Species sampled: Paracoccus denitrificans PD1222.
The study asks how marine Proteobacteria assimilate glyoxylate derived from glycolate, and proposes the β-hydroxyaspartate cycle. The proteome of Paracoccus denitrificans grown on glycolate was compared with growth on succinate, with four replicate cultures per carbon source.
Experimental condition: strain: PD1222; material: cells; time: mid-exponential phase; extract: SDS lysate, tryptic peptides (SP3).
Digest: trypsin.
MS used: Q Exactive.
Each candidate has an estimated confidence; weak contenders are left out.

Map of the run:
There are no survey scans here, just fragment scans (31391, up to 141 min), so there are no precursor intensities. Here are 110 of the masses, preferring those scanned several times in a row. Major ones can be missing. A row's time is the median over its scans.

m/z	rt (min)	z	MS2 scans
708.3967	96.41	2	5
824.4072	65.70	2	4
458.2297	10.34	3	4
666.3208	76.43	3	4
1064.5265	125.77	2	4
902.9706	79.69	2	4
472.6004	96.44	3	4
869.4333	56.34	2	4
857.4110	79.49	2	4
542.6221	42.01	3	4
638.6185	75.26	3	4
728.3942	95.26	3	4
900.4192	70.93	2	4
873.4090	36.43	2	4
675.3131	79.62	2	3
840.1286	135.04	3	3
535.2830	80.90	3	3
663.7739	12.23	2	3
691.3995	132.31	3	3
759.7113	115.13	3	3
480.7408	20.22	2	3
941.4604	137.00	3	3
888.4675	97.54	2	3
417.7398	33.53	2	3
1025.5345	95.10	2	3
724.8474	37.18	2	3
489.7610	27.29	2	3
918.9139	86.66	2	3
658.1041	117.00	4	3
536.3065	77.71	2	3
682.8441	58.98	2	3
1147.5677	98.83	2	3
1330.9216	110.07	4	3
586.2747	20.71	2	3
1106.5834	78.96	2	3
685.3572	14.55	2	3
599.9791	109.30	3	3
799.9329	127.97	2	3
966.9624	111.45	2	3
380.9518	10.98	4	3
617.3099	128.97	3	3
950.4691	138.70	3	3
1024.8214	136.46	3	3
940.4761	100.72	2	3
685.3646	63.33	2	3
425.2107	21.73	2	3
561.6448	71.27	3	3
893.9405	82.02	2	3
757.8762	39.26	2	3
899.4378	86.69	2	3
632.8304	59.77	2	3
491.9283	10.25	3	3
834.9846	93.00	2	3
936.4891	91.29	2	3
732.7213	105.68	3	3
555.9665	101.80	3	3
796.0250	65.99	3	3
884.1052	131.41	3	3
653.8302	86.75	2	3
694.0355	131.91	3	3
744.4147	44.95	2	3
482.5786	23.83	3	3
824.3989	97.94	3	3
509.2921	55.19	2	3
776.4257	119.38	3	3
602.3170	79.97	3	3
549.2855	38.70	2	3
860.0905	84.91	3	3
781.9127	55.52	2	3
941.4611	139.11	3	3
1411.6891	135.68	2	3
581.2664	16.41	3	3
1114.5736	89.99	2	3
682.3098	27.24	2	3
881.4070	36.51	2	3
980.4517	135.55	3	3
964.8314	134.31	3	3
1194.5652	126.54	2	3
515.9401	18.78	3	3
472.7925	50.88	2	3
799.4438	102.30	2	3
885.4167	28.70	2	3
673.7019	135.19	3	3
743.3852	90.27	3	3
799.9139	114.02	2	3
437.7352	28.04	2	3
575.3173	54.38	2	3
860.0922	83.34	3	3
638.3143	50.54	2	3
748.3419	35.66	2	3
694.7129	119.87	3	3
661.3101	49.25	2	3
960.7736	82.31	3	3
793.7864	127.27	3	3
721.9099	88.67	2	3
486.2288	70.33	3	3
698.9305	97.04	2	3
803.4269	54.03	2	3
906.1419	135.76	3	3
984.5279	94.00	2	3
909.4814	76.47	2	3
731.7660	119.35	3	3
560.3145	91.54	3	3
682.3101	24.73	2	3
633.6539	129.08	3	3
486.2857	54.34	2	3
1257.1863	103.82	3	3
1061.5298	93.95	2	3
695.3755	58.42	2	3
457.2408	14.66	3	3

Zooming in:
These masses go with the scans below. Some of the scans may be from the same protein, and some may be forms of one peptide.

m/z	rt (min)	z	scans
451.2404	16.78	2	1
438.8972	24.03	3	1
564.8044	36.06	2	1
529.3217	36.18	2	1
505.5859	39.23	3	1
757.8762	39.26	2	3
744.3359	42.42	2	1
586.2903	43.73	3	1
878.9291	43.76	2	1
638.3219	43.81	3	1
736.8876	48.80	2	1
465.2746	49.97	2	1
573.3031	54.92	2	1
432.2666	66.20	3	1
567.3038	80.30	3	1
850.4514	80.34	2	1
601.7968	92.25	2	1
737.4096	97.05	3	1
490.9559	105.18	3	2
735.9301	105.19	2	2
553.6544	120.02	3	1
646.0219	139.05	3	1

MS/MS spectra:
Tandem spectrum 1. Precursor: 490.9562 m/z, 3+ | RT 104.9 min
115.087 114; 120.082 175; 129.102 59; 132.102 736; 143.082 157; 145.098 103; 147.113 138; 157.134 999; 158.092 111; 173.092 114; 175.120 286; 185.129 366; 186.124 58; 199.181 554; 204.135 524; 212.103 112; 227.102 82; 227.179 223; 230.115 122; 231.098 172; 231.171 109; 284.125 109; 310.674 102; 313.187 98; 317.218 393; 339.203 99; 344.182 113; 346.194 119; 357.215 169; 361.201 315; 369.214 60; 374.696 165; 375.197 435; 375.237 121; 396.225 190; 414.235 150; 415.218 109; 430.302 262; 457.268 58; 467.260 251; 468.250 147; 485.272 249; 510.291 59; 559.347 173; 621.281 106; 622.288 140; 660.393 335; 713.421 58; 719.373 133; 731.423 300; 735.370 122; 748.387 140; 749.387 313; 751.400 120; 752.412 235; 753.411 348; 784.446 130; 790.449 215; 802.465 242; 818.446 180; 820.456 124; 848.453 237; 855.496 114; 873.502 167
Candidate peptides: {"AIQTAIAAATEILGK": 0.99}
Protein: ATP synthase subunit b (atpF, A1B616)
Matched peaks:
- 115.087: internal AA-CO
- 129.102: y1-H2O
- 143.082: internal AA
- 145.098: internal TA-CO
- 147.113: y1
- 157.134: a2
- 173.092: internal TA
- 185.129: b2
- 186.124: y2-H2O
- 204.135: y2
- 212.103: internal QT-H2O
- 230.115: internal QT
- 231.098: internal TE
- 313.187: b3
- 317.218: y3
- 344.182: internal TEI
- 357.215: y7-H2O^2
- 396.225: b4-H2O
- 414.235: b4
- 415.218: internal ATEI
- 430.302: y4
- 457.268: internal TEIL
- 467.260: b5-H2O
- 468.250: b5-NH3
- 485.272: b5
- 559.347: y5
- 660.393: y6
- 713.421: y7-H2O
- 731.423: y7
- 802.465: y8
- 855.496: y9-H2O
- 873.502: y9

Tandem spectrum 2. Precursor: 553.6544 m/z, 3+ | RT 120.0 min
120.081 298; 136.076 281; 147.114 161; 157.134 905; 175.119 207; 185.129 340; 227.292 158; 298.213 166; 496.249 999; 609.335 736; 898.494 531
Candidate peptides: {"AILPTLAGEALLSYAR": 0.90}
Protein: Transcriptional regulator, LysR family (Pden_1020, A1B0T7)
Matched peaks:
- 136.076: Imm-Y
- 157.134: a2
- 175.119: y1
- 185.129: b2
- 298.213: b3
- 496.249: y4
- 609.335: y5

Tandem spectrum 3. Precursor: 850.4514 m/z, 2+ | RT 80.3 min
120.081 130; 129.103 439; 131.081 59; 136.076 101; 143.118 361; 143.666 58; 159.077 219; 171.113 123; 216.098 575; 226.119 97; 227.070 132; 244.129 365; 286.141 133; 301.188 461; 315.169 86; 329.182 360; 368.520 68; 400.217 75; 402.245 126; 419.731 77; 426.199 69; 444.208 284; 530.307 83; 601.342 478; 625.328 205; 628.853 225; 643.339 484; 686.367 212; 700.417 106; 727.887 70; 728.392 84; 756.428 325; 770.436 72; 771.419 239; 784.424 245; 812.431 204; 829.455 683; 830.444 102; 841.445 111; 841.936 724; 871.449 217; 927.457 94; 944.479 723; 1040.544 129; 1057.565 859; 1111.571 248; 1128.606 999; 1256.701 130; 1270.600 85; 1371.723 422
Candidate peptides: {"SAGIDKAIDEVAQRLN": 0.99}
Protein: ATP synthase subunit b (atpF, A1B616)
Matched peaks:
- 131.081: a2
- 143.118: internal GI-CO
- 159.077: b2
- 171.113: internal GI
- 216.098: b3
- 244.129: internal DK
- 286.141: internal GID
- 301.188: a4
- 315.169: internal DKA
- 329.182: b4
- 402.245: y3
- 426.199: b5-H2O
- 444.208: b5
- 530.307: y4
- 601.342: y5
- 625.328: b7-H2O
- 628.853: y11^2
- 643.339: b7
- 686.367: y12^2
- 700.417: y6
- 727.887: b14^2
- 728.392: b14^2 M+1
- 756.428: b8
- 771.419: y14^2
- 784.424: b15^2
- 812.431: y7-NH3
- 829.455: y7
- 841.445: p-H2O^2
- 841.936: p-NH3^2
- 871.449: b9
- 927.457: y8-NH3
- 944.479: y8
- 1040.544: y9-NH3
- 1057.565: y9
- 1111.571: y10-NH3
- 1128.606: y10
- 1256.701: y11
- 1371.723: y12

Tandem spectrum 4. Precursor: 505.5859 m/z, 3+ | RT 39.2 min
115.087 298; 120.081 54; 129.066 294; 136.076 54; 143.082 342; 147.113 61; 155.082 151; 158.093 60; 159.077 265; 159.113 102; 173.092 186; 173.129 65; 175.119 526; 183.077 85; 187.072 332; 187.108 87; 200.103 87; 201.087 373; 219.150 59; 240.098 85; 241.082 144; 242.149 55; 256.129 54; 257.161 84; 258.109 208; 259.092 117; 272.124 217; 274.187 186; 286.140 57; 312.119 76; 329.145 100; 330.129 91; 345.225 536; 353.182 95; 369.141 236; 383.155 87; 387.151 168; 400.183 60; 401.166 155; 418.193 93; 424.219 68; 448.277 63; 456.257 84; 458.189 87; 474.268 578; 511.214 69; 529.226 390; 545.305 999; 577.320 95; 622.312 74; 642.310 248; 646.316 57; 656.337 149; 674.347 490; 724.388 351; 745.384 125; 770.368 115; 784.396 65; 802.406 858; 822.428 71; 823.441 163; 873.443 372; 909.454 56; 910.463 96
Candidate peptides: {"AAEEQIAGAEAEAVR": 0.99}
Protein: ATP synthase subunit b (atpF, A1B616)
Matched peaks:
- 115.087: a2
- 129.066: internal AG
- 143.082: b2
- 158.093: y1-NH3
- 173.092: internal AE-CO
- 175.119: y1
- 183.077: internal AE-H2O
- 200.103: internal AGA
- 201.087: internal AE
- 240.098: internal EQ-H2O
- 241.082: internal EE-H2O
- 242.149: internal QI
- 257.161: y2-NH3
- 258.109: internal EQ
- 259.092: internal EE
- 272.124: b3
- 274.187: y2
- 312.119: internal AEE-H2O
- 329.145: internal AGAE
- 330.129: internal AEE
- 345.225: y3
- 369.141: internal EEQ-H2O
- 383.155: b4-H2O
- 387.151: internal EEQ
- 401.166: b4
- 456.257: y4-H2O
- 458.189: internal AEEQ
- 474.268: y4
- 511.214: b5-H2O
- 529.226: b5
- 545.305: y5
- 622.312: y12^2
- 642.310: b6
- 656.337: y6-H2O
- 674.347: y6
- 745.384: y7
- 770.368: b8
- 784.396: y8-H2O
- 802.406: y8
- 873.443: y9
Probably co-isolated: DAVFETTVK (2+), giving y1 147.113, b2 187.072, b3 286.140, y4 448.277, y5 577.320, y6 724.388

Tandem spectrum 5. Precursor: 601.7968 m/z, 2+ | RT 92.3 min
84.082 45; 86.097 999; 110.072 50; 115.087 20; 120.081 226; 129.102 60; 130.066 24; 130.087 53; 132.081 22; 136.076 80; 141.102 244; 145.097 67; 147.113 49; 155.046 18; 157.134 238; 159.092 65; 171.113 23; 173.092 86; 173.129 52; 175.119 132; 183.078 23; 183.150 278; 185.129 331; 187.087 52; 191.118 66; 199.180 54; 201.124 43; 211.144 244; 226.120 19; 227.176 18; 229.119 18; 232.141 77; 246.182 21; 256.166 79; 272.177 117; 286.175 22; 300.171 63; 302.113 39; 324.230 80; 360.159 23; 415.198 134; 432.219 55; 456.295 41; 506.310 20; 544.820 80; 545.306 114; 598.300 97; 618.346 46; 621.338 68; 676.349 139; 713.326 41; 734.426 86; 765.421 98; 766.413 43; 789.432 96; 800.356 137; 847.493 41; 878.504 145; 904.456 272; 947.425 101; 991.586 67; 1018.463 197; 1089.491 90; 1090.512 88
Candidate peptides: {"IAAFSDFFER": 0.99}
Protein: Transcriptional regulator, LysR family (Pden_3500, A1B7S6)
Matched peaks:
- 86.097: Imm-L/I
- 120.081: Imm-F
- 157.134: a2
- 175.119: y1
- 185.129: b2
- 256.166: b3
- 598.300: y4
- 713.326: y5
- 800.356: y6
- 947.425: y7
- 1018.463: y8
- 1089.491: y9
Probably co-isolated: LWDLMIAEGR (2+), giving y2 232.141, b2 300.171, b3 415.198, y4 432.219, y5 545.306, y6 676.349, y7 789.432, y8 904.456

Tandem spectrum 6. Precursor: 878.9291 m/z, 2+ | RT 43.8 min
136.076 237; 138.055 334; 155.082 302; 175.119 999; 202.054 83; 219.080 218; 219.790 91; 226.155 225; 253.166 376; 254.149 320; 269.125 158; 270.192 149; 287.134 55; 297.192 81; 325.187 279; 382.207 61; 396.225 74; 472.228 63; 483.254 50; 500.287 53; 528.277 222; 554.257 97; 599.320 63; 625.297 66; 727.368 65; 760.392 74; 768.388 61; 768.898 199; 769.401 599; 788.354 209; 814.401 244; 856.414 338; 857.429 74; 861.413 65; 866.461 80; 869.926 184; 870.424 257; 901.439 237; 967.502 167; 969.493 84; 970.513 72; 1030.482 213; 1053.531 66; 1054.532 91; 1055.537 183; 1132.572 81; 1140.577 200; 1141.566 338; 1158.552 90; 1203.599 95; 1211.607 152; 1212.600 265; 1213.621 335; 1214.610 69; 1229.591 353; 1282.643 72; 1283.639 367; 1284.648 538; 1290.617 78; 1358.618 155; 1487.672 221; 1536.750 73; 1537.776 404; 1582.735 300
Candidate peptides: {"LREEAQEIYASYER": 0.99}
Protein: ATP synthase subunit b (atpF, A1B616)
Matched peaks:
- 136.076: Imm-Y
- 175.119: y1
- 253.166: b2-NH3
- 270.192: b2
- 287.134: y2-NH3
- 382.207: b3-NH3
- 528.277: b4
- 554.257: y4
- 599.320: b5
- 625.297: y5
- 727.368: b6
- 788.354: y6
- 856.414: b7
- 869.926: p-H2O^2
- 870.424: p-NH3^2
- 901.439: y7
- 969.493: b8
- 1030.482: y8
- 1132.572: b9
- 1158.552: y9
- 1203.599: b10
- 1229.591: y10
- 1290.617: b11
- 1358.618: y11
- 1487.672: y12
- 1582.735: b13

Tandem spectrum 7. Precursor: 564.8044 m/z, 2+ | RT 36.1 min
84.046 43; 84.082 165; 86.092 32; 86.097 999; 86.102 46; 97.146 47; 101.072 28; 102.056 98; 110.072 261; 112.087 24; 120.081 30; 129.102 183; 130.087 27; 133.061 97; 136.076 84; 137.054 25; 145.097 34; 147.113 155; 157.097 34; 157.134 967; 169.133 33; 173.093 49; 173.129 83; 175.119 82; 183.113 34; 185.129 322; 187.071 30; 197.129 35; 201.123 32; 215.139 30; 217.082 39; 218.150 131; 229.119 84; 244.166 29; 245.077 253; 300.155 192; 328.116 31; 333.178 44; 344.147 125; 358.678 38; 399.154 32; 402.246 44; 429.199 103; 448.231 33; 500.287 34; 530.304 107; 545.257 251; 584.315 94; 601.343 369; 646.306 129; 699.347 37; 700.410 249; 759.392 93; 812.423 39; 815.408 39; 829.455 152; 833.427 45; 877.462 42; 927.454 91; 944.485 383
Compared with scan 3, the neutral mass is about 571.29 Da lighter. Shared peaks include that scan's y3, y4, y5, y6, y7 and y8. Moved by the same mass: scan 3's b8 to 185.129 (b2 here), b9 to 300.155 (b3 here).
Candidate peptides: {"AIDEVAQRLN": 0.99}
Protein: ATP synthase subunit b (atpF, A1B616)
Matched peaks:
- 84.046: Imm-E-H2O
- 86.097: Imm-L/I
- 101.072: Imm-Q
- 102.056: Imm-E
- 112.087: Imm-R-NH3
- 133.061: y1
- 157.134: a2
- 185.129: b2
- 217.082: internal DE-CO
- 229.119: y2-NH3
- 245.077: internal DE
- 300.155: b3
- 344.147: internal DEV
- 402.246: y3
- 429.199: b4
- 530.304: y4
- 584.315: y5-NH3
- 601.343: y5
- 700.410: y6
- 812.423: y7-NH3
- 829.455: y7
- 927.454: y8-NH3
- 944.485: y8
Probably co-isolated: VPGGHVGAGTVLTPDDAK (3+), giving y1 147.113, b2 197.129, y2 218.150, y3 333.178, b5 448.231, y5 545.257, y6 646.306, y7 759.392, b10 833.427

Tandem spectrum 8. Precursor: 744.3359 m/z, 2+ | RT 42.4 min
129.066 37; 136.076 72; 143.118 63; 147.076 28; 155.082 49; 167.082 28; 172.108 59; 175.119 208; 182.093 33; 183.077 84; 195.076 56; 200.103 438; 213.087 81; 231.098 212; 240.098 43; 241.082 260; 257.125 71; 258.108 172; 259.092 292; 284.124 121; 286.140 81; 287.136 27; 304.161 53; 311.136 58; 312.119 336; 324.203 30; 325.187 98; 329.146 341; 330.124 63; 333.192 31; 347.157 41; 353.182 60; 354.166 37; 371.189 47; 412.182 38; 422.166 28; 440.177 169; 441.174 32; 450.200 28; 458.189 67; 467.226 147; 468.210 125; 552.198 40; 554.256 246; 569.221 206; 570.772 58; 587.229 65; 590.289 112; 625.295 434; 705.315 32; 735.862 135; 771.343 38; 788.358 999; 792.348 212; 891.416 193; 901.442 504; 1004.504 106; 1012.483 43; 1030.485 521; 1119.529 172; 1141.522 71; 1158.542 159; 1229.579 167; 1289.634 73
Relative to scan 6, this peptide measures about 269.19 Da lighter. Shared peaks include that scan's y1, y4, y5, y6, y7, y8, y9 and y10. Moved by the same mass: that scan's b4 to 259.092 (b2 here), b6 to 458.189 (b4 here), b7 to 587.229 (b5 here).
Candidate peptides: {"EEAQEIYASYER": 0.99}
Protein: ATP synthase subunit b (atpF, A1B616)
Matched peaks:
- 136.076: Imm-Y
- 175.119: y1
- 231.098: a2
- 240.098: internal QE-H2O
- 241.082: b2-H2O
- 258.108: internal QE
- 259.092: b2
- 287.136: y2-NH3
- 304.161: y2
- 311.136: internal EAQ-H2O
- 312.119: b3-H2O
- 329.146: internal EAQ
- 440.177: b4-H2O
- 450.200: y3-NH3
- 458.189: b4
- 467.226: y3
- 554.256: y4
- 569.221: b5-H2O
- 570.772: y9-H2O^2
- 587.229: b5
- 625.295: y5
- 788.358: y6
- 901.442: y7
- 1012.483: y8-H2O
- 1030.485: y8
- 1141.522: y9-NH3
- 1158.542: y9
- 1229.579: y10
Probably co-isolated: QAGIDIVSDGEQTR (2+), giving b2 200.103, b3 257.125, y5 590.289, y6 705.315, y7 792.348, y8 891.416, y9 1004.504, y10 1119.529, y12 1289.634

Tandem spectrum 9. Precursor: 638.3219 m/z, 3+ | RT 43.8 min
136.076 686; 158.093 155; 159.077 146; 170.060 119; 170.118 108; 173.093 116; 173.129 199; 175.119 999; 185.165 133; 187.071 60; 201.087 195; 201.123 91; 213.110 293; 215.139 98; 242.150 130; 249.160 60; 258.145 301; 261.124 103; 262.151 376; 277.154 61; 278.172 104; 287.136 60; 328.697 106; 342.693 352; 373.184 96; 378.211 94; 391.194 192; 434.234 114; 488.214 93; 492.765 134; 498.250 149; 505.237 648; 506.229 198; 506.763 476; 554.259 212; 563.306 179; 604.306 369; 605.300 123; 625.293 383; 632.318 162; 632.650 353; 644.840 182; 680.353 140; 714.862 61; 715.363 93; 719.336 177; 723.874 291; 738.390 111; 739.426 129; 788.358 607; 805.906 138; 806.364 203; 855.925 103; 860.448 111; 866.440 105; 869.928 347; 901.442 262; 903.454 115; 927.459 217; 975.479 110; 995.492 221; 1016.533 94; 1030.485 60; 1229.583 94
Against scan 6, this peptide measures about 156.10 Da heavier. Recurring here: scan 6's y1, y4, y5, y6, y7, y8 and y10.
Candidate peptides: {"RLREEAQEIYASYER": 0.99}
Protein: ATP synthase subunit b (atpF, A1B616)
Matched peaks:
- 136.076: Imm-Y
- 158.093: y1-NH3
- 159.077: internal AS
- 173.093: internal EA-CO
- 175.119: y1
- 201.087: internal EA
- 249.160: internal IY-CO
- 277.154: internal IY
- 278.172: b4^2
- 287.136: y2-NH3
- 342.693: b5^2
- 378.211: b6^2
- 498.250: b8-NH3^2
- 506.763: b8^2
- 554.259: y4
- 563.306: b9^2
- 625.293: y5
- 632.318: p-H2O^3
- 632.650: p-NH3^3
- 644.840: b10^2
- 680.353: b11^2
- 714.862: b12-H2O^2
- 715.363: b12-NH3^2
- 723.874: b12^2
- 738.390: b6-NH3
- 788.358: y6
- 869.928: b14^2
- 901.442: y7
- 995.492: b8-NH3
- 1030.485: y8
- 1229.583: y10

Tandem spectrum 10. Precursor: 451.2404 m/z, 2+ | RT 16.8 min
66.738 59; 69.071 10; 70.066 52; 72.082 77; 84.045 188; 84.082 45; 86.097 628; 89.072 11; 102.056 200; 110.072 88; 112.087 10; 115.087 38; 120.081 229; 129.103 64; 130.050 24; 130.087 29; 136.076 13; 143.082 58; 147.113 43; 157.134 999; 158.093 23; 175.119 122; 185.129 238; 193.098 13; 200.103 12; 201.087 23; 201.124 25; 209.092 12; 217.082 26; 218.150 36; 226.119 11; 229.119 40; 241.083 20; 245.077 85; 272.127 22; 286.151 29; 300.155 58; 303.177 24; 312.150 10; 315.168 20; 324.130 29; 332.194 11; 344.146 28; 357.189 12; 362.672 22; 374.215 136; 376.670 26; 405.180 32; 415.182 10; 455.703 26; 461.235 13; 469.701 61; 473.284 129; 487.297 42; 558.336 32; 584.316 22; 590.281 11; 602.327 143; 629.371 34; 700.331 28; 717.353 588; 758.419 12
Compared with scan 7, this peptide measures about 227.13 Da lighter. The peaks in common include that scan's b2 and b3. Moved by the same mass: scan 7's y3 to 175.119 (y1 here), y4 to 303.177 (y2 here), y5 to 374.215 (y3 here), y6 to 473.284 (y4 here), y7 to 602.327 (y5 here).
Candidate peptides: {"AIDEVAQR": 0.99}
Protein: ATP synthase subunit b (atpF, A1B616)
Matched peaks:
- 72.082: Imm-V
- 84.045: Imm-E-H2O
- 86.097: Imm-L/I
- 102.056: Imm-E
- 112.087: Imm-R-NH3
- 157.134: a2
- 158.093: y1-NH3
- 175.119: y1
- 185.129: b2
- 200.103: internal AQ
- 201.124: internal ID-CO
- 217.082: internal DE-CO
- 229.119: internal ID
- 245.077: internal DE
- 286.151: y2-NH3
- 300.155: b3
- 303.177: y2
- 344.146: internal DEV
- 357.189: y3-NH3
- 374.215: y3
- 415.182: internal DEVA
- 473.284: y4
- 584.316: y5-H2O
- 602.327: y5
- 700.331: y6-NH3
- 717.353: y6
Probably co-isolated: GEHVDRDEFEEENAK (4+), giving y1 147.113, y2 218.150, b3 324.130, y3 332.194, y4 461.235, y5 590.281

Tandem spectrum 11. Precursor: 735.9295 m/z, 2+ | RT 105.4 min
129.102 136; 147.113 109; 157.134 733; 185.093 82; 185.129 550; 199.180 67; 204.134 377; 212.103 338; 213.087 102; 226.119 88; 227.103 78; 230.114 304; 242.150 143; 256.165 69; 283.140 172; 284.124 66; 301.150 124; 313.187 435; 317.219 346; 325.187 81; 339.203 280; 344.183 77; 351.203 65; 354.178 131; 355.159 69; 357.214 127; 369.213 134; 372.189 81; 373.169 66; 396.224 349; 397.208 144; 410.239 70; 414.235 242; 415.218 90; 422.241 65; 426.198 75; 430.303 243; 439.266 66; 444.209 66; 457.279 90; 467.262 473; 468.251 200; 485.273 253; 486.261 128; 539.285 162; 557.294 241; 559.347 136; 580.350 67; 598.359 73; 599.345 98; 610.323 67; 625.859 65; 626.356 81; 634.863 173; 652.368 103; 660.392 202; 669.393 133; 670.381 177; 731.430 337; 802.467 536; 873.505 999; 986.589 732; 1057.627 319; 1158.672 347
Same neutral mass as scan 1, in a different charge state. Recurring here: that scan's y2, y3, y4, y5, y6, y7, y8 and y9.
Candidate peptides: {"AIQTAIAAATEILGK": 0.99}
Protein: ATP synthase subunit b (atpF, A1B616)
Matched peaks:
- 129.102: y1-H2O
- 147.113: y1
- 157.134: a2
- 185.129: b2
- 204.134: y2
- 212.103: internal QT-H2O
- 230.114: internal QT
- 242.150: internal IQ
- 256.165: internal AIA
- 283.140: internal QTA-H2O
- 301.150: internal QTA
- 313.187: b3
- 317.219: y3
- 344.183: internal TEI
- 357.214: y7-H2O^2
- 373.169: internal AATE
- 396.224: b4-H2O
- 397.208: b4-NH3
- 414.235: b4
- 415.218: internal ATEI
- 430.303: y4
- 457.279: a5
- 467.262: b5-H2O
- 485.273: b5
- 559.347: y5
- 580.350: b6-H2O
- 598.359: b6
- 634.863: y13-H2O^2
- 652.368: b7-NH3
- 660.392: y6
- 669.393: b7
- 731.430: y7
- 802.467: y8
- 873.505: y9
- 986.589: y10
- 1057.627: y11
- 1158.672: y12

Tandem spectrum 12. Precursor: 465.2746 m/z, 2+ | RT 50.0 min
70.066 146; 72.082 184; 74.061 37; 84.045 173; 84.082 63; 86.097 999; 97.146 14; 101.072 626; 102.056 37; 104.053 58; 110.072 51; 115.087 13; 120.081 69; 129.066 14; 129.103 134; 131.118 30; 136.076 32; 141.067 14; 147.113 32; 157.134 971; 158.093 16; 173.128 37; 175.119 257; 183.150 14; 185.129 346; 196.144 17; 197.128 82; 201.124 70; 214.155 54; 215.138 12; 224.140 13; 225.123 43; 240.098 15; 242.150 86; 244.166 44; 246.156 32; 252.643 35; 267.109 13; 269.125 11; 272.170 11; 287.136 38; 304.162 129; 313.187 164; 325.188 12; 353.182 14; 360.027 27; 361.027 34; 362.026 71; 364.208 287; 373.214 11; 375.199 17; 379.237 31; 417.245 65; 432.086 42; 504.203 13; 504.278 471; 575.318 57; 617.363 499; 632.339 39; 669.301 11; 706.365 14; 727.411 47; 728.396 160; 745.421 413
Candidate peptides: {"ALQLSIER": 0.99}
Protein: ATP synthase subunit b (atpF, A1B616)
Matched peaks:
- 84.045: Imm-E-H2O
- 86.097: Imm-L/I
- 101.072: Imm-Q
- 102.056: Imm-E
- 157.134: a2
- 158.093: y1-NH3
- 173.128: internal LS-CO
- 175.119: y1
- 185.129: b2
- 201.124: internal LS
- 214.155: internal LQ-CO
- 242.150: internal LQ
- 252.643: y4^2
- 287.136: y2-NH3
- 304.162: y2
- 313.187: b3
- 364.208: y6-H2O^2
- 373.214: y6^2
- 417.245: y3
- 504.278: y4
- 617.363: y5
- 727.411: y6-H2O
- 728.396: y6-NH3
- 745.421: y6

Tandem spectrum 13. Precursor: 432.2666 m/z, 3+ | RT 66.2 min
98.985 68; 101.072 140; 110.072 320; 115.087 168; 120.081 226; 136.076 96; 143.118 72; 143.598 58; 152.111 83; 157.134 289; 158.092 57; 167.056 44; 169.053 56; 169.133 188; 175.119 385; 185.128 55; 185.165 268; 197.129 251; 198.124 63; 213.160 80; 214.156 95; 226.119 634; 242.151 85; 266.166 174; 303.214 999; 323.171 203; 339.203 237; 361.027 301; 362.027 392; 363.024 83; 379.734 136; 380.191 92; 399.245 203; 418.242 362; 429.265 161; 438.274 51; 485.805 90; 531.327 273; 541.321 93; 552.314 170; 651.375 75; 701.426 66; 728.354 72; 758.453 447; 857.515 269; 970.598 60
Candidate peptides: {"VPQIVGGLLDKR": 0.99}
Protein: ATP synthase subunit b (atpF, A1B616)
Matched peaks:
- 101.072: Imm-Q
- 143.598: y2-NH3^2
- 152.111: y2^2
- 158.092: y1-NH3
- 169.133: a2
- 175.119: y1
- 185.165: internal IV-CO
- 197.129: b2
- 198.124: internal PQ-CO
- 213.160: internal IV
- 214.156: internal QI-CO
- 226.119: internal PQ
- 242.151: internal QI
- 266.166: y4^2
- 303.214: y2
- 339.203: internal PQI
- 379.734: y7^2
- 399.245: y11^3
- 418.242: y3
- 429.265: y8^2
- 438.274: b4
- 485.805: y9^2
- 531.327: y4
- 541.321: y10-NH3^2
- 552.314: internal PQIVGG
- 651.375: b7
- 701.426: y6
- 758.453: y7
- 857.515: y8
- 970.598: y9

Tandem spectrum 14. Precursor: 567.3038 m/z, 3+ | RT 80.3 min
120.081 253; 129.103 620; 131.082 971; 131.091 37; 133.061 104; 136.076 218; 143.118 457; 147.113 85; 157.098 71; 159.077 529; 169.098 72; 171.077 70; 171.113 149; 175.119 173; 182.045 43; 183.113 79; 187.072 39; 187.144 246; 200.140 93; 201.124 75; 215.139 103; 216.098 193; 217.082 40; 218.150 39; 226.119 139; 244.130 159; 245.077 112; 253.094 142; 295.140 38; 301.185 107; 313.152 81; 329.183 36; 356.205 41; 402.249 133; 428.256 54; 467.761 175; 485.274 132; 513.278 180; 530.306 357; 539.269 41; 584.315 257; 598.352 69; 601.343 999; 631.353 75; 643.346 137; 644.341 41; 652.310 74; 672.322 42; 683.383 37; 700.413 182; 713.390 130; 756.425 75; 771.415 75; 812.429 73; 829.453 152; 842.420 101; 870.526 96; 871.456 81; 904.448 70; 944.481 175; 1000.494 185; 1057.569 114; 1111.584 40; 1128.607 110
The same neutral mass as scan 3, at another charge and at about the same time. The peaks in common include that scan's y4, y5, y6, y7, y8, y9, y10 and y14^2.
Candidate peptides: {"SAGIDKAIDEVAQRLN": 0.99}
Protein: ATP synthase subunit b (atpF, A1B616)
Matched peaks:
- 131.082: a2
- 133.061: y1
- 143.118: internal GI-CO
- 159.077: b2
- 171.113: internal GI
- 200.140: internal KA
- 216.098: b3
- 217.082: internal DE-CO
- 244.130: internal DK
- 245.077: internal DE
- 301.185: a4
- 329.183: b4
- 356.205: internal AQR
- 402.249: y3
- 513.278: y4-NH3
- 530.306: y4
- 584.315: y5-NH3
- 601.343: y5
- 643.346: b7
- 683.383: y6-NH3
- 700.413: y6
- 756.425: b8
- 771.415: y14^2
- 812.429: y7-NH3
- 829.453: y7
- 871.456: b9
- 944.481: y8
- 1000.494: b10
- 1057.569: y9
- 1111.584: y10-NH3
- 1128.607: y10

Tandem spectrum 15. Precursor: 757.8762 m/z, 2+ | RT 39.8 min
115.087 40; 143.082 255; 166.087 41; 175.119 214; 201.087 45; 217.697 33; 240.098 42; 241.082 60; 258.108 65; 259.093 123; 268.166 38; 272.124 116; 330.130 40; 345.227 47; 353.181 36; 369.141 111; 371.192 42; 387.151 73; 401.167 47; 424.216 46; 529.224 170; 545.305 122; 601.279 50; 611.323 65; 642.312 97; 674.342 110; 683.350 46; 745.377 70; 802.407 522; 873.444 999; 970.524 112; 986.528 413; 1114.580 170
Same neutral mass as scan 4, in a different charge state. The peaks in common include scan 4's b6, y1, y3, y5, y6, y7, y8 and y9.
Candidate peptides: {"AAEEQIAGAEAEAVR": 0.99}
Protein: ATP synthase subunit b (atpF, A1B616)
Matched peaks:
- 115.087: a2
- 143.082: b2
- 175.119: y1
- 201.087: internal AE
- 240.098: internal EQ-H2O
- 241.082: internal EE-H2O
- 258.108: internal EQ
- 259.093: internal EE
- 272.124: b3
- 330.130: internal AEE
- 345.227: y3
- 353.181: internal EQI-H2O
- 369.141: internal EEQ-H2O
- 371.192: internal EQI
- 387.151: internal EEQ
- 401.167: b4
- 529.224: b5
- 545.305: y5
- 642.312: b6
- 674.342: y6
- 745.377: y7
- 802.407: y8
- 873.444: y9
- 986.528: y10
- 1114.580: y11

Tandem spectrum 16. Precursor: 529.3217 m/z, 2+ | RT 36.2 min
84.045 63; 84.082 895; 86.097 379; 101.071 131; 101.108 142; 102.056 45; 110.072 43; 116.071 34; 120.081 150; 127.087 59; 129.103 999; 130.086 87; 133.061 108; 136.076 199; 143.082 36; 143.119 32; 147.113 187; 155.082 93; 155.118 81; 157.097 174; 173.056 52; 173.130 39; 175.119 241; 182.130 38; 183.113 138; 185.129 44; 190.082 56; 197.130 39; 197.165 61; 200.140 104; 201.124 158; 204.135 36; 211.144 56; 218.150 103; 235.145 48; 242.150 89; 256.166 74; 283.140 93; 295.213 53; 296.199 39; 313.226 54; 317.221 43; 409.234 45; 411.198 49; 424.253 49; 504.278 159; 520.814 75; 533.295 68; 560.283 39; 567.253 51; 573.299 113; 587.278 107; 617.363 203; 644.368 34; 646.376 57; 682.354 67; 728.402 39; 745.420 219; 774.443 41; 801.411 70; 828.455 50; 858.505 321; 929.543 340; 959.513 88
Relative to scan 12, this peptide measures about 128.09 Da heavier. Shared peaks include scan 12's y1, y4, y5 and y6. Moved by the same mass: that scan's b2 to 313.226 (b3 here).
Candidate peptides: {"KALQLSIER": 0.99}
Protein: ATP synthase subunit b (atpF, A1B616)
Matched peaks:
- 84.045: Imm-E-H2O
- 84.082: Imm-K-NH3
- 86.097: Imm-L/I
- 101.071: Imm-Q
- 101.108: a1
- 102.056: Imm-E
- 175.119: y1
- 182.130: b2-H2O
- 183.113: b2-NH3
- 200.140: b2
- 295.213: b3-H2O
- 296.199: b3-NH3
- 313.226: b3
- 424.253: b4-NH3
- 504.278: y4
- 520.814: p-NH3^2
- 617.363: y5
- 728.402: y6-NH3
- 745.420: y6
- 858.505: y7
- 929.543: y8

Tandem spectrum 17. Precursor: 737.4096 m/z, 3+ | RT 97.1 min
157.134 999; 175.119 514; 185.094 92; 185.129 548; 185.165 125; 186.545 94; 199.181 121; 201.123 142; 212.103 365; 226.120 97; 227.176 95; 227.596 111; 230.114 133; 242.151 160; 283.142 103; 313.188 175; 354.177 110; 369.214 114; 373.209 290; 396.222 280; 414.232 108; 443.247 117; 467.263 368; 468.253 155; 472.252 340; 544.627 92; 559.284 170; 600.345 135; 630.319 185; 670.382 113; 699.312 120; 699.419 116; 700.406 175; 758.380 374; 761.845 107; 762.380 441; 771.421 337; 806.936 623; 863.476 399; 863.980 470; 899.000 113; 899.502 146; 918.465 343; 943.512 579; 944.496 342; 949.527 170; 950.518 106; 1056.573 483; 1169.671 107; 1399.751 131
Against scan 1, this peptide measures about 739.36 Da heavier. Recurring here: scan 1's b2, b3 and b4. Shifted by that mass: scan 1's y2 to 943.512 (y9 here), y3 to 1056.573 (y10 here), y4 to 1169.671 (y11 here), y6 to 1399.751 (y13 here).
Candidate peptides: {"AIQTAIAAATEILGKQASPAER": 0.99}
Protein: ATP synthase subunit b (atpF, A1B616)
Matched peaks:
- 157.134: a2
- 175.119: y1
- 185.094: internal SP
- 185.129: b2
- 199.181: internal IL-CO
- 212.103: internal QT-H2O
- 227.176: internal IL
- 230.114: internal QT
- 242.151: internal IQ
- 313.188: b3
- 396.222: b4-H2O
- 414.232: b4
- 467.263: b5-H2O
- 468.253: b5-NH3
- 472.252: y4
- 559.284: y5
- 630.319: y6
- 758.380: y7
- 771.421: y15^2
- 806.936: y16^2
- 863.476: y17^2
- 863.980: y17^2 M+1
- 899.000: y18^2
- 899.502: y18^2 M+1
- 943.512: y9
- 949.527: y19^2
- 1056.573: y10
- 1169.671: y11
- 1399.751: y13

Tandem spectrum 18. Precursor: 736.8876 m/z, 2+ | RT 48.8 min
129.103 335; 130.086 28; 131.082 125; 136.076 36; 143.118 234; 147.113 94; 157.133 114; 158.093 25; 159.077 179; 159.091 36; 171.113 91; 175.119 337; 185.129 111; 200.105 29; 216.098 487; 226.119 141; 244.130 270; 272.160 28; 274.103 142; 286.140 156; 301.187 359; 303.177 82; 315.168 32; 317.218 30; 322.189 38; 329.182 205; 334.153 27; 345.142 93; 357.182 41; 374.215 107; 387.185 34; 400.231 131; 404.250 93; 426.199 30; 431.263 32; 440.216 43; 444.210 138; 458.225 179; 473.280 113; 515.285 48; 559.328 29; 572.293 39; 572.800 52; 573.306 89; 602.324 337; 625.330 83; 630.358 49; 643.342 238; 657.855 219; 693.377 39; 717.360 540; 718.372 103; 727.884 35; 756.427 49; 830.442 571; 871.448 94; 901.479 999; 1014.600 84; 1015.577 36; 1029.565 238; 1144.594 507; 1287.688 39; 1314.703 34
Compared with scan 3, the neutral mass is about 227.13 Da lighter. Shared peaks include scan 3's b2, b3, b4, b5, b7, b8 and b9. Moved by the same mass: that scan's y3 to 175.119 (y1 here), y4 to 303.177 (y2 here), y5 to 374.215 (y3 here), y6 to 473.280 (y4 here), y7 to 602.324 (y5 here).
Candidate peptides: {"SAGIDKAIDEVAQR": 0.99}
Protein: ATP synthase subunit b (atpF, A1B616)
Matched peaks:
- 131.082: a2
- 143.118: internal GI-CO
- 157.133: internal AI-CO
- 158.093: y1-NH3
- 159.077: b2
- 171.113: internal GI
- 175.119: y1
- 185.129: internal AI
- 200.105: internal AQ
- 216.098: b3
- 244.130: internal DK
- 286.140: internal GID
- 301.187: a4
- 303.177: y2
- 315.168: internal DKA
- 329.182: b4
- 357.182: y3-NH3
- 374.215: y3
- 426.199: b5-H2O
- 444.210: b5
- 473.280: y4
- 515.285: y9^2
- 572.293: b6
- 572.800: y10^2
- 602.324: y5
- 625.330: b7-H2O
- 643.342: b7
- 657.855: y12^2
- 693.377: y13^2
- 717.360: y6
- 727.884: p-H2O^2
- 756.427: b8
- 830.442: y7
- 871.448: b9
- 901.479: y8
- 1029.565: y9
- 1144.594: y10
- 1314.703: y12

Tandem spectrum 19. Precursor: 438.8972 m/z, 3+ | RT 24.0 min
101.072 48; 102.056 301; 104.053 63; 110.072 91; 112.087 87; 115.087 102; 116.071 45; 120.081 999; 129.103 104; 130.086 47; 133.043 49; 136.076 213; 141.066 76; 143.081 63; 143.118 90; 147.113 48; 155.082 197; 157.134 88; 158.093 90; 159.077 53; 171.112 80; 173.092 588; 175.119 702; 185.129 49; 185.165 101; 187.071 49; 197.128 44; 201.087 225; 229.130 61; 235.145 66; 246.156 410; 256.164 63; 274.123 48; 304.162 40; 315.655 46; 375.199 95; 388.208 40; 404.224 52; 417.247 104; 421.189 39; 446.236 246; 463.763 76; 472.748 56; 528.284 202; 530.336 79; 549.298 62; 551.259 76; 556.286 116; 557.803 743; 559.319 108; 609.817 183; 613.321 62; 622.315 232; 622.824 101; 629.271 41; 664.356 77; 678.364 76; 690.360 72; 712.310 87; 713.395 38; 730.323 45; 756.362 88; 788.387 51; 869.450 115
Candidate peptides: {"AEGIRNDLAEAR": 0.99}
Protein: ATP synthase subunit b (atpF, A1B616)
Matched peaks:
- 102.056: Imm-E
- 112.087: Imm-R-NH3
- 143.118: internal GI-CO
- 157.134: internal LA-CO
- 158.093: y1-NH3
- 159.077: internal EG-CO
- 171.112: internal GI
- 173.092: a2
- 175.119: y1
- 185.129: internal LA
- 187.071: internal EG
- 201.087: b2
- 229.130: y2-NH3
- 246.156: y2
- 375.199: y3
- 446.236: y4
- 472.748: y8^2
- 557.803: y10^2
- 559.319: y5
- 613.321: y11-H2O^2
- 756.362: b7
- 788.387: y7
- 869.450: b8

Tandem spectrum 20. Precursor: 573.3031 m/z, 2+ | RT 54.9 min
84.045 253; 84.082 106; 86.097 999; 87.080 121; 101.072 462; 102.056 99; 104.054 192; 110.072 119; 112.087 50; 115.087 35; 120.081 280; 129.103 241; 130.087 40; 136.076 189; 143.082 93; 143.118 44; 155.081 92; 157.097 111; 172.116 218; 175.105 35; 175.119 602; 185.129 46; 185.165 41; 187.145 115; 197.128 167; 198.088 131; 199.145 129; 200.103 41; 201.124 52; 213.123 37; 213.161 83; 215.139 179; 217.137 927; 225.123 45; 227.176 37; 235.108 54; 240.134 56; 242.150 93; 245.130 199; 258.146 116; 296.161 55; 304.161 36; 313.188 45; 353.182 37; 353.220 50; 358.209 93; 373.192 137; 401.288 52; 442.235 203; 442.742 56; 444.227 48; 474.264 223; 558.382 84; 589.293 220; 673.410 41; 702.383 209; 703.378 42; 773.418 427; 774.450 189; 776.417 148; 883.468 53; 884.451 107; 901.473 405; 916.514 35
Candidate peptides: {"MIQALDAVER": 0.99}
Protein: Transcriptional regulator, LysR family (Pden_1020, A1B0T7)
Matched peaks:
- 84.045: Imm-E-H2O
- 86.097: Imm-L/I
- 101.072: Imm-Q
- 102.056: Imm-E
- 104.054: Imm-M
- 112.087: Imm-R-NH3
- 175.119: y1
- 185.129: internal AL
- 200.103: internal QA
- 217.137: a2
- 242.150: internal IQ
- 245.130: b2
- 304.161: y2
- 313.188: internal IQA
- 373.192: b3
- 442.235: y8-H2O^2
- 444.227: b4
- 474.264: y4
- 589.293: y5
- 702.383: y6
- 773.418: y7
- 883.468: y8-H2O
- 884.451: y8-NH3
- 901.473: y8

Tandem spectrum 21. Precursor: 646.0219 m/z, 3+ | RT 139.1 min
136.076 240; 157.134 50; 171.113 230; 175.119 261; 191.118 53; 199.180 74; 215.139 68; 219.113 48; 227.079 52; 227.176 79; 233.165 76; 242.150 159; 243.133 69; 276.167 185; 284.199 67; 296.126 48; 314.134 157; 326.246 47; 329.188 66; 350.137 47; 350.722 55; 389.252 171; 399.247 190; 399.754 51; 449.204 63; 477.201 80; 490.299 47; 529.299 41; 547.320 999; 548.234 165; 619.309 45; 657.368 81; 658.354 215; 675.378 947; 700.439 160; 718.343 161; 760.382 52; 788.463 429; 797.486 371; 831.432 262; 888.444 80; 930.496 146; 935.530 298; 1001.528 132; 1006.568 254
Candidate peptides: {"IGLPTDYAVAFLQGTLTR": 0.99}
Protein: Transcriptional regulator, LysR family (Pden_1020, A1B0T7)
Matched peaks:
- 136.076: Imm-Y
- 171.113: b2
- 175.119: y1
- 191.118: internal AF-CO
- 215.139: internal TL
- 219.113: internal AF
- 242.150: internal LQ
- 276.167: y2
- 284.199: b3
- 296.126: internal PTD-H2O
- 314.134: internal PTD
- 329.188: y6-H2O^2
- 350.137: internal DYA
- 389.252: y3
- 449.204: internal DYAV
- 477.201: internal PTDY
- 490.299: y4
- 547.320: y5
- 548.234: internal PTDYA
- 657.368: y6-H2O
- 658.354: y6-NH3
- 675.378: y6
- 760.382: b7
- 788.463: y7
- 831.432: b8
- 930.496: b9
- 935.530: y8
- 1001.528: b10
- 1006.568: y9

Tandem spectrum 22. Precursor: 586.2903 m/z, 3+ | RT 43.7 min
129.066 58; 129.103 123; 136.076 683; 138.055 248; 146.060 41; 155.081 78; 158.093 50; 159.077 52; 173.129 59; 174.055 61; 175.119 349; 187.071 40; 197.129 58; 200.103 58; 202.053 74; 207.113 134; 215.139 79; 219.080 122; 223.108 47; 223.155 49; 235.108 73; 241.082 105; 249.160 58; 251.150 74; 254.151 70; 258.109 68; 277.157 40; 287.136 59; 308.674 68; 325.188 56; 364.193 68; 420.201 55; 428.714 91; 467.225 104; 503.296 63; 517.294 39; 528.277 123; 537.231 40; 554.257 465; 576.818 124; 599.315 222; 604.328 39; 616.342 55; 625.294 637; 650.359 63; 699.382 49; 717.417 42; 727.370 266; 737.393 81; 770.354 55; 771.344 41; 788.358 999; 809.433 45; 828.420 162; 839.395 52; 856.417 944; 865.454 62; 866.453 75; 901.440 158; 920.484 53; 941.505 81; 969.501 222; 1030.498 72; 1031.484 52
The same neutral mass as scan 6, at another charge and at about the same time. The peaks in common include that scan's b6, b7, b8, y1, y4, y5, y6 and y7.
Candidate peptides: {"LREEAQEIYASYER": 0.99}
Protein: ATP synthase subunit b (atpF, A1B616)
Matched peaks:
- 136.076: Imm-Y
- 158.093: y1-NH3
- 159.077: internal AS
- 175.119: y1
- 200.103: internal AQ
- 207.113: internal YA-CO
- 235.108: internal YA
- 249.160: internal IY-CO
- 258.109: internal QE
- 277.157: internal IY
- 287.136: y2-NH3
- 364.193: b6^2
- 420.201: b7-NH3^2
- 428.714: b7^2
- 467.225: y3
- 528.277: b4
- 537.231: y4-NH3
- 554.257: y4
- 599.315: b5
- 625.294: y5
- 699.382: a6
- 727.370: b6
- 770.354: y6-H2O
- 788.358: y6
- 828.420: a7
- 839.395: b7-NH3
- 856.417: b7
- 901.440: y7
- 941.505: a8
- 969.501: b8

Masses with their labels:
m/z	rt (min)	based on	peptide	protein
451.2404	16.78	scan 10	AIDEVAQR	atpF
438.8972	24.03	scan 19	AEGIRNDLAEAR	atpF
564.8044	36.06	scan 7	AIDEVAQRLN	atpF
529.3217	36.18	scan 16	KALQLSIER	atpF
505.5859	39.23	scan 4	AAEEQIAGAEAEAVR	atpF
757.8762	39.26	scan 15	AAEEQIAGAEAEAVR	atpF
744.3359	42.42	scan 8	EEAQEIYASYER	atpF
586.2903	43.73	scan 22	LREEAQEIYASYER	atpF
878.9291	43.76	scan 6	LREEAQEIYASYER	atpF
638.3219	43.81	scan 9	RLREEAQEIYASYER	atpF
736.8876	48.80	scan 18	SAGIDKAIDEVAQR	atpF
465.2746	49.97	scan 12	ALQLSIER	atpF
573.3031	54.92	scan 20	MIQALDAVER	Transcriptional regulator, LysR family (A1B0T7)
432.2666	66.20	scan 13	VPQIVGGLLDKR	atpF
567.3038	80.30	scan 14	SAGIDKAIDEVAQRLN	atpF
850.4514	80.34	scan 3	SAGIDKAIDEVAQRLN	atpF
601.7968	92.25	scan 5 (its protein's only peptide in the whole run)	IAAFSDFFER	Transcriptional regulator, LysR family (A1B7S6) (rests on one peptide)
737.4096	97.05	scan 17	AIQTAIAAATEILGKQASPAER	atpF
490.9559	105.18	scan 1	AIQTAIAAATEILGK	atpF
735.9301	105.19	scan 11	AIQTAIAAATEILGK	atpF
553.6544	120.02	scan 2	AILPTLAGEALLSYAR	Transcriptional regulator, LysR family (A1B0T7)
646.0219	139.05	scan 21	IGLPTDYAVAFLQGTLTR	Transcriptional regulator, LysR family (A1B0T7)

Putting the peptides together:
- Scans 1, 3, 4, 6, 7, 8, 9, 10, 11, 12, 13, 14, 15, 16, 17, 18, 19 and 22: 14 peptides of ATP synthase subunit b (atpF, A1B616). These scans cover residues 48-86, 115-123, 127-141 and 147-184 of its 184 residues.
- Scans 2, 20 and 21: 3 peptides of Transcriptional regulator, LysR family (Pden_1020, A1B0T7). These scans cover residues 60-75, 99-116 and 199-208 of its 297 residues.